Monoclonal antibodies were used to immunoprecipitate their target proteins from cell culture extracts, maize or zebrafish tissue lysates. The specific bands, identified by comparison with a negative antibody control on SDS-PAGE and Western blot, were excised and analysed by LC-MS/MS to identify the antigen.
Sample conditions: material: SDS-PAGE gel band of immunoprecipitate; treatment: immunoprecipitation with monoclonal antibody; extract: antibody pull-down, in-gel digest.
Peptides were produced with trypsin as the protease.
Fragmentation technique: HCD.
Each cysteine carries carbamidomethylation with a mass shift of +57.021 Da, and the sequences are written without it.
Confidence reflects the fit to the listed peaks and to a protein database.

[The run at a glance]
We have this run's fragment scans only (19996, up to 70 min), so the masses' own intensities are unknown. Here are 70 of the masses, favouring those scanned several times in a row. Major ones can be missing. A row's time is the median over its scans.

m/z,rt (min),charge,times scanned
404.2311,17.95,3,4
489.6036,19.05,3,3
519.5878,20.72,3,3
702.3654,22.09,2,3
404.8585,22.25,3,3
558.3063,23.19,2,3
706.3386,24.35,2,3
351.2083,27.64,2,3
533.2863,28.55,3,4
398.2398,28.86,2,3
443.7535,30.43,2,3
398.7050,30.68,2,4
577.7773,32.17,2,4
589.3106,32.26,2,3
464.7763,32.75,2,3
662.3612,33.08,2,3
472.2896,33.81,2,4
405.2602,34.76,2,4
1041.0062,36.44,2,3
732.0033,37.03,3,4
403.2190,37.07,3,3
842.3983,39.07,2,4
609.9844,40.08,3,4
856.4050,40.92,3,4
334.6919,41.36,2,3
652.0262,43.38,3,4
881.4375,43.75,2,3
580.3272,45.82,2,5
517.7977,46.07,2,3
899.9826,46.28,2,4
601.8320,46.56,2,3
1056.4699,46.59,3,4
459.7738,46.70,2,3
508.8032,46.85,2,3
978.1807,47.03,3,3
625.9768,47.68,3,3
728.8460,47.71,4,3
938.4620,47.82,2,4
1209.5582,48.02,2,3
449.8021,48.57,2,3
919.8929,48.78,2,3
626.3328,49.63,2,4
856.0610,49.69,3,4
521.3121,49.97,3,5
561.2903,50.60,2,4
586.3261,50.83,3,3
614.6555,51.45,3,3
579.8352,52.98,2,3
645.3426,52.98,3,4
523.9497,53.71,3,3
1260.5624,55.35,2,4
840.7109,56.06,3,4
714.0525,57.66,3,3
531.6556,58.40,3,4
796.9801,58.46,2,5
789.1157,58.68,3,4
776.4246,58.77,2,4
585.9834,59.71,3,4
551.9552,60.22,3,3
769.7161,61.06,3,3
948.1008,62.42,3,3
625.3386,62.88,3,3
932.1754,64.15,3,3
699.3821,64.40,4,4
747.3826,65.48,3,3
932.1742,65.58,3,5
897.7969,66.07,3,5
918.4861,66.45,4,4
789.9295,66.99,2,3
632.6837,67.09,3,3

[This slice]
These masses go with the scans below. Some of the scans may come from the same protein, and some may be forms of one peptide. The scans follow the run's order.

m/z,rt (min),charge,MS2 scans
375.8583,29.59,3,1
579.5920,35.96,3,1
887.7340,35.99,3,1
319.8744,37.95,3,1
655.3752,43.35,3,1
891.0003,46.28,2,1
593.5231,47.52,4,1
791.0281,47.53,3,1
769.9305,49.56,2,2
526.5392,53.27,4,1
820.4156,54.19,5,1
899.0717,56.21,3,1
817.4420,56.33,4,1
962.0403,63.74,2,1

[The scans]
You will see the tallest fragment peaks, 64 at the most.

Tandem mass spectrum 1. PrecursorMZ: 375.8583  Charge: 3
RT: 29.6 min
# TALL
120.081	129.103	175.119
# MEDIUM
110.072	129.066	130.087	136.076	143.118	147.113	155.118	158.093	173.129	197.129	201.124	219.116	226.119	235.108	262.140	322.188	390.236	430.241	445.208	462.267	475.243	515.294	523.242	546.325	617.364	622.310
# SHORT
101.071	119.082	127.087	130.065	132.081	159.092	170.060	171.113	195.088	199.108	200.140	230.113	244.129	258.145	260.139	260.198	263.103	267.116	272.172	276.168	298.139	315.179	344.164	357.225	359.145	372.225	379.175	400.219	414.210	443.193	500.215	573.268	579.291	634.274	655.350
Identified fragments: 147.113 [y1], 262.140 [y2], 390.236 [y3], 546.325 [y5], 617.364 [y6], 129.103 [y1-H2O], 130.087 [y1-NH3], 244.129 [y2-H2O], 372.225 [y3-H2O], 298.139 [b3-CH4SO], 445.208 [b4-CH4SO], 573.268 [b6-CH4SO], 219.116 [a2], 400.219 [int. GVKD], 120.081 [imm. F]
Proposed peptide: M[Oxidation]VDFAGVKDK [very strong, 99%]

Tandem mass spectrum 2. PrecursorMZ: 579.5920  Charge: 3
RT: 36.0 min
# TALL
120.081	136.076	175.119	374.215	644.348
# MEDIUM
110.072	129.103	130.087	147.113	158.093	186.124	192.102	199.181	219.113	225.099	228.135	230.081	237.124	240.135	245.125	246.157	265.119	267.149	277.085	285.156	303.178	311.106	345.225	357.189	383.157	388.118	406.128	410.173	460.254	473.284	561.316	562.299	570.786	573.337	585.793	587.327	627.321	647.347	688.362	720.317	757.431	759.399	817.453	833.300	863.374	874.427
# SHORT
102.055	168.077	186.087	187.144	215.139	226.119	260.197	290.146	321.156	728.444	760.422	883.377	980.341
Identified fragments: 175.119 [y1], 246.157 [y2], 303.178 [y3], 374.215 [y4], 473.284 [y5], 587.327 [y6], 644.348 [y7], 757.431 [y8], 265.119 [b2], 833.300 [b6], 980.341 [b7], 158.093 [y1-NH3], 357.189 [y4-NH3], 627.321 [y7-NH3], 410.173 [b3-H2O], 237.124 [a2], 228.135 [int. VAG], 277.085 [int. M[Oxidation]E], 285.156 [int. LGN], 311.106 [int. YM[Oxidation]], 388.118 [int. M[Oxidation]EE-H2O], 406.128 [int. M[Oxidation]EE], 102.055 [imm. E], 136.076 [imm. Y]
Proposed peptide: YTYM[Oxidation]EEM[Oxidation]LGNVAGAR [very strong, 99%]

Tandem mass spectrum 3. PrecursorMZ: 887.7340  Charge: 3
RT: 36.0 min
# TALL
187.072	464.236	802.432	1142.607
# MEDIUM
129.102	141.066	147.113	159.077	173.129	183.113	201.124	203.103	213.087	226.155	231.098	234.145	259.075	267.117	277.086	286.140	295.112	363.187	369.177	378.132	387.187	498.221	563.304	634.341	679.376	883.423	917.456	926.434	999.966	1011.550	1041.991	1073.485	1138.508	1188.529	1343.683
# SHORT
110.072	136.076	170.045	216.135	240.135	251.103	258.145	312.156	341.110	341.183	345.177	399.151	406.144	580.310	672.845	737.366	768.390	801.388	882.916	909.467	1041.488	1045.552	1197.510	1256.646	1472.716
Identified fragments: 147.113 [y1], 234.145 [y2], 363.187 [y3], 464.236 [y4], 563.304 [y5], 634.341 [y6], 802.432 [y8], 917.456 [y9], 1045.552 [y10], 1142.607 [y11], 1256.646 [y12], 1343.683 [y13], 1472.716 [y14], 801.388 [y15^2], 882.916 [y16^2], 926.434 [y17^2], 999.966 [y18^2], 1073.485 [y19^2], 1188.529 [y21^2], 187.072 [b2], 286.140 [b3], 387.187 [b4], 129.102 [y1-H2O], 216.135 [y2-H2O], 345.177 [y3-H2O], 1041.488 [y19-CH4SO^2], 369.177 [b4-H2O], 498.221 [b5-H2O], 159.077 [a2], 258.145 [a3], 173.129 [int. VT-CO], 183.113 [int. VT-H2O], 201.124 [int. VT], 203.103 [int. TE-CO], 213.087 [int. DP], 226.155 [int. PK], 231.098 [int. TE], 240.135 [int. PAA], 251.103 [int. SY], 259.075 [int. EM[Oxidation]-H2O], 267.117 [int. M[Oxidation]F-CO], 277.086 [int. EM[Oxidation]], 295.112 [int. M[Oxidation]F], 341.183 [int. PKD], 378.132 [int. TEM[Oxidation]], 580.310 [int. PKDPAA], 136.076 [imm. Y], 883.423 [y16^2 iso1], 1041.991 [y19-CH4SO^2 iso1]
Proposed peptide: GEVTEM[Oxidation]FSYEESNPKDPAAVTESK [very strong, 99%]

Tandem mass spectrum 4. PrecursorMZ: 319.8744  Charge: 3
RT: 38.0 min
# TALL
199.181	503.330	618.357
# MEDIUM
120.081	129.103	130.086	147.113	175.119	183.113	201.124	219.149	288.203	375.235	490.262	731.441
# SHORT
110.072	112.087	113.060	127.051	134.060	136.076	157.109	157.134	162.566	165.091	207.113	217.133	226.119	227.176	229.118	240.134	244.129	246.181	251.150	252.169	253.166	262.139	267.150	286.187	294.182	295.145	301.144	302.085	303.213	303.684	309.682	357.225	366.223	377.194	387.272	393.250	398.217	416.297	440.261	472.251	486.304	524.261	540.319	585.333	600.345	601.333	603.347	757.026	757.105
Identified fragments: 147.113 [y1], 303.213 [y2], 416.297 [y3], 503.330 [y4], 252.169 [y4^2], 618.357 [y5], 309.682 [y5^2], 731.441 [y6], 366.223 [y6^2], 227.176 [b2], 129.103 [y1-H2O], 130.086 [y1-NH3], 286.187 [y2-NH3], 486.304 [y4-NH3], 600.345 [y5-H2O], 601.333 [y5-NH3], 199.181 [a2], 183.113 [int. SL-H2O], 201.124 [int. SL], 229.118 [int. LD], 357.225 [int. SLR], 472.251 [int. DSLR], 112.087 [imm. R-NH3]
Proposed peptide: LLLDSLRK [very strong, 99%]

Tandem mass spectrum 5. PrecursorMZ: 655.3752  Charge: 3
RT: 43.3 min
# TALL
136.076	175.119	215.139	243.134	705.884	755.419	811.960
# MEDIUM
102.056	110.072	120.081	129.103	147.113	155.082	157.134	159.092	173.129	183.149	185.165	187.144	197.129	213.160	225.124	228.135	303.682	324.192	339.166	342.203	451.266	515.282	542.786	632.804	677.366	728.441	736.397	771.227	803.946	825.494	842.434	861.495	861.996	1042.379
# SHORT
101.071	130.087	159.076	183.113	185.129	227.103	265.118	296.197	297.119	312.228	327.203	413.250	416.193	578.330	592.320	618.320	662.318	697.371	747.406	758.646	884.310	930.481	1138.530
Identified fragments: 175.119 [y1], 451.266 [y3], 677.366 [y5], 542.786 [y8^2], 592.320 [y9^2], 705.884 [y11^2], 755.419 [y12^2], 811.960 [y13^2], 861.495 [y14^2], 243.134 [b2], 342.203 [b3], 930.481 [y7-NH3], 697.371 [y11-NH3^2], 225.124 [b2-H2O], 324.192 [b3-H2O], 102.056 [a1], 215.139 [a2], 185.165 [int. LV-CO], 213.160 [int. LV], 227.103 [int. PE], 228.135 [int. VQ], 312.228 [int. VLV], 327.203 [int. VVQ], 101.071 [imm. Q], 110.072 [imm. H], 136.076 [imm. Y], 861.996 [y14^2 iso1]
Proposed peptide: ELVLVVQVHNRPEYLR [very strong, 99%]

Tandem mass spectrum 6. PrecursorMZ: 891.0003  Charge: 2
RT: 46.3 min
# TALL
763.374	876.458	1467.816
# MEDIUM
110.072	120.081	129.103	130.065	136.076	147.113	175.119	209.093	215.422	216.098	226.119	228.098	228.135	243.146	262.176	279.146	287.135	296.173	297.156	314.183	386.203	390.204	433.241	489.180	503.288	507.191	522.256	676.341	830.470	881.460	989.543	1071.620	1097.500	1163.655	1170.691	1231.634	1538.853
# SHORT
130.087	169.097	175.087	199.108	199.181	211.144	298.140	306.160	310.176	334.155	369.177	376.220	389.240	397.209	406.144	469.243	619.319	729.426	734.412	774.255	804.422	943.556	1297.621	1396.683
Identified fragments: 175.119 [y1], 729.426 [y6], 830.470 [y7], 943.556 [y8], 1071.620 [y9], 1170.691 [y10], 1467.816 [y13], 734.412 [y13^2], 1538.853 [y14], 243.146 [b2], 314.183 [b3], 226.119 [b2-NH3], 296.173 [b3-H2O], 297.156 [b3-NH3], 298.140 [int. PAE], 369.177 [int. APAE], 397.209 [int. PAEV]
Proposed peptide: NKAPAEVQITAEQLLR [very strong, 99%]

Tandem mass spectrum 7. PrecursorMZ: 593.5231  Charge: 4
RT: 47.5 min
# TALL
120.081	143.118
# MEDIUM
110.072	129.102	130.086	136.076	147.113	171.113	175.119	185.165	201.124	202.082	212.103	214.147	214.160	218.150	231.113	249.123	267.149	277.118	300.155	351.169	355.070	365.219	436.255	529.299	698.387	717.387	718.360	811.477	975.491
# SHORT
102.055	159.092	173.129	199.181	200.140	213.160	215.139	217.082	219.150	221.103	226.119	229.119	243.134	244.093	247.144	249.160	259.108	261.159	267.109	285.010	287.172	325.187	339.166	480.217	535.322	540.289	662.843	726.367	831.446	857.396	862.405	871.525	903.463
Identified fragments: 147.113 [y1], 218.150 [y2], 365.219 [y3], 436.255 [y4], 535.322 [y5], 698.387 [y6], 811.477 [y7], 171.113 [b2], 300.155 [b3], 129.102 [y1-H2O], 130.086 [y1-NH3], 200.140 [y2-H2O], 201.124 [y2-NH3], 143.118 [a2], 229.119 [int. VE], 249.123 [int. EF-CO], 259.108 [int. EF-H2O], 267.109 [int. EH], 277.118 [int. EF], 102.055 [imm. E], 110.072 [imm. H], 120.081 [imm. F], 136.076 [imm. Y]
Proposed peptide: AVEFFGDEHM[Oxidation]DEHLYVAFAK [strong, 90%]

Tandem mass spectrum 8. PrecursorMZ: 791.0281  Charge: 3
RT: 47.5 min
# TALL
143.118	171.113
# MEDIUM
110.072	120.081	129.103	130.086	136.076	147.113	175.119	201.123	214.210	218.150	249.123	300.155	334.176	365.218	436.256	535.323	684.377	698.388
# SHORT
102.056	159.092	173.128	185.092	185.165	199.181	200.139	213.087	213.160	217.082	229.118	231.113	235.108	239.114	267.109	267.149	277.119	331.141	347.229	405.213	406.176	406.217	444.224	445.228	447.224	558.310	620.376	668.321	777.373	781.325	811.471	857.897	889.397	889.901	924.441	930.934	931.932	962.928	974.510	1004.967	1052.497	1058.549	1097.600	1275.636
The same neutral mass as scan 7, in a different charge state and at about the same time. Recurring here: scan 7's b3, y1, y2, y3, y4, y5, y6 and y7.
Identified fragments: 147.113 [y1], 218.150 [y2], 365.218 [y3], 436.256 [y4], 535.323 [y5], 698.388 [y6], 811.471 [y7], 889.397 [y15^2], 962.928 [y16^2], 171.113 [b2], 300.155 [b3], 447.224 [b4], 129.103 [y1-H2O], 130.086 [y1-NH3], 200.139 [y2-H2O], 201.123 [y2-NH3], 1275.636 [y11-CH4SO], 930.934 [y16-CH4SO^2], 143.118 [a2], 229.118 [int. VE], 239.114 [int. EH-CO], 249.123 [int. EF-CO], 267.109 [int. EH], 277.119 [int. EF], 334.176 [int. YVA], 102.056 [imm. E], 110.072 [imm. H], 120.081 [imm. F], 136.076 [imm. Y], 889.901 [y15^2 iso1]
Proposed peptide: AVEFFGDEHM[Oxidation]DEHLYVAFAK [very strong, 99%]

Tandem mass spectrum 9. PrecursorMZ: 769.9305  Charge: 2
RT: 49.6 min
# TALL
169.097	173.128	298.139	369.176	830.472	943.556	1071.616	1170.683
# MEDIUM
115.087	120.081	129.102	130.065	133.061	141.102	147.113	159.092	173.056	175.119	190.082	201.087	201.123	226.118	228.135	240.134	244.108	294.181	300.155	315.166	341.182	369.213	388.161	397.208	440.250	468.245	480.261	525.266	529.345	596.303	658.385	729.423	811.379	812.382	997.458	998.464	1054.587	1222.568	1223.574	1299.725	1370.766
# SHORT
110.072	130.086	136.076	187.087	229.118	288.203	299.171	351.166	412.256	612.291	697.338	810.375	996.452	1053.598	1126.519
Compared with scan 6, this peptide measures about 242.14 Da lighter. The peaks in common include that scan's y1, y6, y7, y8, y9 and y10.
Identified fragments: 175.119 [y1], 288.203 [y2], 529.345 [y4], 658.385 [y5], 729.423 [y6], 830.472 [y7], 943.556 [y8], 1071.616 [y9], 1170.683 [y10], 1299.725 [y11], 1370.766 [y12], 169.097 [b2], 240.134 [b3], 369.176 [b4], 468.245 [b5], 596.303 [b6], 1053.598 [y9-H2O], 1054.587 [y9-NH3], 351.166 [b4-H2O], 141.102 [a2], 341.182 [a4], 440.250 [a5], 201.087 [int. AE], 201.123 [int. EV-CO], 228.135 [int. VQ], 229.118 [int. EV], 298.139 [int. PAE], 300.155 [int. AEV], 397.208 [int. PAEV], 525.266 [int. PAEVQ]
Proposed peptide: APAEVQITAEQLLR [very strong, 99%]

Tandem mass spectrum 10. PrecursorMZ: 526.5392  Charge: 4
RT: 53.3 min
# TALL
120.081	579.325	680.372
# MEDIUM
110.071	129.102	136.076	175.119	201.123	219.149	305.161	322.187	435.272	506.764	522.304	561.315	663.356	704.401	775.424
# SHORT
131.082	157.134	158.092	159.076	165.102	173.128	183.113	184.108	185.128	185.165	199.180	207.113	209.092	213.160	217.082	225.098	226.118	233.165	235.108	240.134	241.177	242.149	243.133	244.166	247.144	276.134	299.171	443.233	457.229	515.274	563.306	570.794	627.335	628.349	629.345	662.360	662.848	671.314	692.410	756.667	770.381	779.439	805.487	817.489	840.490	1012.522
Identified fragments: 175.119 [y1], 322.187 [y2], 435.272 [y3], 522.304 [y4], 579.325 [y5], 680.372 [y6], 779.439 [y7], 457.229 [b8^2], 1012.522 [b9], 506.764 [b9^2], 563.306 [b10^2], 627.335 [b12^2], 662.848 [b13^2], 158.092 [y1-NH3], 561.315 [y5-H2O], 662.360 [y6-H2O], 226.118 [b2-NH3], 131.082 [int. TG-CO], 157.134 [int. AL-CO], 159.076 [int. TG], 173.128 [int. LS-CO], 183.113 [int. LS-H2O], 185.128 [int. AL], 185.165 [int. VI-CO], 201.123 [int. LS], 213.160 [int. VI], 219.149 [int. FV-CO], 225.098 [int. SH], 242.149 [int. IAG], 247.144 [int. FV], 299.171 [int. AGAV], 110.071 [imm. H], 120.081 [imm. F]
Proposed peptide: NKDALSHFVIAGAVTGSLFR [very strong, 98%]

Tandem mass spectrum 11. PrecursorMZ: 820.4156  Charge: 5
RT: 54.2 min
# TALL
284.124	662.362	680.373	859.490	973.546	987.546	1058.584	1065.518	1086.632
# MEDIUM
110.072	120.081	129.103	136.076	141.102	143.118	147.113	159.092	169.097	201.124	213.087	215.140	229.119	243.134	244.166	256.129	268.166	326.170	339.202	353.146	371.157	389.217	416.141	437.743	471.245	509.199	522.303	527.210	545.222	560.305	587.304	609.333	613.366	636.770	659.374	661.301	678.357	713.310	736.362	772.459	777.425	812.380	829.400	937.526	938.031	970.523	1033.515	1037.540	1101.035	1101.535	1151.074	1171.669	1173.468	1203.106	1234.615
Identified fragments: 147.113 [y1], 661.301 [y5], 736.362 [y12^2], 829.400 [y13^2], 1065.518 [y17^2], 1101.035 [y18^2], 1234.615 [y21^2], 522.303 [b5], 609.333 [b6], 680.373 [b7], 777.425 [b8], 389.217 [b8^2], 437.743 [b9^2], 973.546 [b10], 1086.632 [b11], 129.103 [y1-H2O], 1033.515 [y17-CH4SO^2], 662.362 [b7-H2O], 143.118 [a2], 244.166 [a3], 256.129 [int. SAP], 268.166 [int. PAV], 284.124 [int. PAD], 326.170 [int. PDL], 339.202 [int. PAVA], 371.157 [int. PADS], 545.222 [int. PADSSS], 110.072 [imm. H], 120.081 [imm. F], 136.076 [imm. Y], 159.092 [imm. W], 1101.535 [y18^2 iso1]
Proposed peptide: AVTLHSAPPVLPADSSSPAVAPDLFWGTYRPHVYFGM[Oxidation]K [strong, 90%]

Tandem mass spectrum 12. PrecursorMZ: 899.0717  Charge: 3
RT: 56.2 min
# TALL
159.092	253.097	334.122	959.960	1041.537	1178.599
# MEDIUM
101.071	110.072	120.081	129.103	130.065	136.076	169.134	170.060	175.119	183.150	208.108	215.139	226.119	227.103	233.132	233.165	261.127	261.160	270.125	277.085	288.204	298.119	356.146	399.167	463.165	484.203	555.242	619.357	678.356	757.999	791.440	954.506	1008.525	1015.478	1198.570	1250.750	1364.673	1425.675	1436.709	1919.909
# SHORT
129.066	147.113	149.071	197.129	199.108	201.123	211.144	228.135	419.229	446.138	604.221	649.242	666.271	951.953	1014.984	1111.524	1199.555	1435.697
Identified fragments: 175.119 [y1], 288.204 [y2], 678.356 [y5], 791.440 [y6], 954.506 [y7], 1041.537 [y8], 1178.599 [y9], 1364.673 [y10], 1435.697 [y11], 959.960 [y15^2], 334.122 [b2], 463.165 [b3], 649.242 [b4], 1014.984 [y16-H2O^2], 1015.478 [y16-NH3^2], 270.125 [b2-CH4SO], 399.167 [b3-CH4SO], 199.108 [int. PE-CO], 226.119 [int. QP], 227.103 [int. PE], 228.135 [int. IN], 277.085 [int. M[Oxidation]E], 356.146 [int. PEE], 484.203 [int. QPEE], 555.242 [int. PEEQA], 101.071 [imm. Q], 110.072 [imm. H], 120.081 [imm. F], 136.076 [imm. Y], 159.092 [imm. W]
Proposed peptide: WM[Oxidation]EWQPEEQAWHSYINFELR [very strong, 99%]

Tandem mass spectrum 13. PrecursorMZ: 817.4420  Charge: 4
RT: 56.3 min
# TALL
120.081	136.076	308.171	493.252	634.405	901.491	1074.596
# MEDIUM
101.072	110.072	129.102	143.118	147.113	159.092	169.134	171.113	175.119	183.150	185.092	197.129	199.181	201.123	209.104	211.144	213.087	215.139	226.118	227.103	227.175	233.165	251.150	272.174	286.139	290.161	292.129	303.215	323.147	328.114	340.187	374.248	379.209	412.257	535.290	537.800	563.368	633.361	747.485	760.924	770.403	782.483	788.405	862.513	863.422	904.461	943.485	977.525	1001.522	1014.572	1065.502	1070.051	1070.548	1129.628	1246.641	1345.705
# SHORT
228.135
Identified fragments: 147.113 [y1], 303.215 [y2], 563.368 [y4], 634.405 [y5], 747.485 [y6], 374.248 [y6^2], 862.513 [y7], 1074.596 [y9], 537.800 [y9^2], 1246.641 [y11], 1345.705 [y12], 1070.051 [y19^2], 171.113 [b2], 308.171 [b3], 379.209 [b4], 493.252 [b5], 788.405 [b8], 901.491 [b9], 1014.572 [b10], 129.102 [y1-H2O], 290.161 [b3-H2O], 143.118 [a2], 169.134 [int. PV-CO], 183.150 [int. LP-CO], 185.092 [int. DP-CO], 197.129 [int. PV], 199.181 [int. LL-CO], 209.104 [int. HA], 211.144 [int. LP], 213.087 [int. DP], 215.139 [int. TL], 227.175 [int. LL], 286.139 [int. EVG], 323.147 [int. HAN], 328.114 [int. DPD], 110.072 [imm. H], 120.081 [imm. F], 1070.548 [y19^2 iso1]
Proposed peptide: AVHANPPTLLLPVAHM[Oxidation]LEVGDPDDLAFLRK selected as M+1 [very strong, 98%]

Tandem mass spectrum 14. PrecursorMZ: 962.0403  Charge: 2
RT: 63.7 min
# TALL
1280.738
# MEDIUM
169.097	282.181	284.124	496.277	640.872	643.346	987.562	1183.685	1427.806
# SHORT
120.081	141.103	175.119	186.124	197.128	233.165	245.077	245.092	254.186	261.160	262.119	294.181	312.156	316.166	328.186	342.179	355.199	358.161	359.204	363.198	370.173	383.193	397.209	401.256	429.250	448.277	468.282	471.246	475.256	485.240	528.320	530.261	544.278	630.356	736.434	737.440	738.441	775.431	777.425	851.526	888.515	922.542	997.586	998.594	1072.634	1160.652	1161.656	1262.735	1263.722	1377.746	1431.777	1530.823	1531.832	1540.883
Identified fragments: 175.119 [y1], 359.204 [y3], 630.356 [y6], 777.425 [y7], 987.562 [y9], 1183.685 [y11], 1280.738 [y12], 640.872 [y12^2], 1427.806 [y13], 1540.883 [y14], 312.156 [b3], 383.193 [b4], 496.277 [b5], 643.346 [b6], 342.179 [y3-NH3], 1262.735 [y12-H2O], 1263.722 [y12-NH3], 355.199 [a4], 468.282 [a5], 141.103 [int. PA-CO], 169.097 [int. PA], 197.128 [int. PV], 233.165 [int. LF-CO], 261.160 [int. LF], 282.181 [int. PAL], 284.124 [int. DPA], 294.181 [int. PPV], 397.209 [int. DPAL], 429.250 [int. PALF], 120.081 [imm. F]
Proposed peptide: VDPALFPPVPLFTAVPSR [very strong, 99%]
Looks chimeric with: DELILEGNDIELVSNSAALIQQATTVK [z=3] - 245.077 [b2], 358.161 [b3], 448.277 [y4], 471.246 [b4], 775.431 [y7], 888.515 [y8], 1072.634 [y10], 1431.777 [y14]

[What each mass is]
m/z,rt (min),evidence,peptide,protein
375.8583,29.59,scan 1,M[Oxidation]VDFAGVKDK,COMT
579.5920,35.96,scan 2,YTYM[Oxidation]EEM[Oxidation]LGNVAGAR,CRNKL1
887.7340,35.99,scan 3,GEVTEM[Oxidation]FSYEESNPKDPAAVTESK,HM13
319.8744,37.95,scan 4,LLLDSLRK,MGAT2
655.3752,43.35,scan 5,ELVLVVQVHNRPEYLR,MGAT2
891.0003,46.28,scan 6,NKAPAEVQITAEQLLR,CRNKL1
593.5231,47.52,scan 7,AVEFFGDEHM[Oxidation]DEHLYVAFAK,CRNKL1
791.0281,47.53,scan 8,AVEFFGDEHM[Oxidation]DEHLYVAFAK,CRNKL1
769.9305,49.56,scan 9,APAEVQITAEQLLR,CRNKL1
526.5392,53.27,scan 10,NKDALSHFVIAGAVTGSLFR,TIMMDC1
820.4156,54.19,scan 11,AVTLHSAPPVLPADSSSPAVAPDLFWGTYRPHVYFGM[Oxidation]K,MOGS
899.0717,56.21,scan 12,WM[Oxidation]EWQPEEQAWHSYINFELR,CRNKL1
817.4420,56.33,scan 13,AVHANPPTLLLPVAHM[Oxidation]LEVGDPDDLAFLRK selected as M+1,MOGS
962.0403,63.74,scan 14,VDPALFPPVPLFTAVPSR,MOGS

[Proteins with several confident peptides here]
- Scans 2, 6, 7, 8, 9 and 12: 5 peptides of Crooked neck-like protein 1 (CRNKL1, Q9BZJ0, Homo sapiens). These scans cover residues 181-196, 316-330, 336-355 and 402-421 of its 848 residues.
- Scans 4 and 5: 2 peptides of Alpha-1,6-mannosyl-glycoprotein 2-beta-N-acetylglucosaminyltransferase (MGAT2, Q10469, Homo sapiens). These scans cover residues 117-140 of its 447 residues.
- Scans 11, 13 and 14: 3 peptides of Mannosyl-oligosaccharide glucosidase (MOGS, Q13724, Homo sapiens). These scans cover residues 71-108, 424-441 and 507-536 of its 837 residues.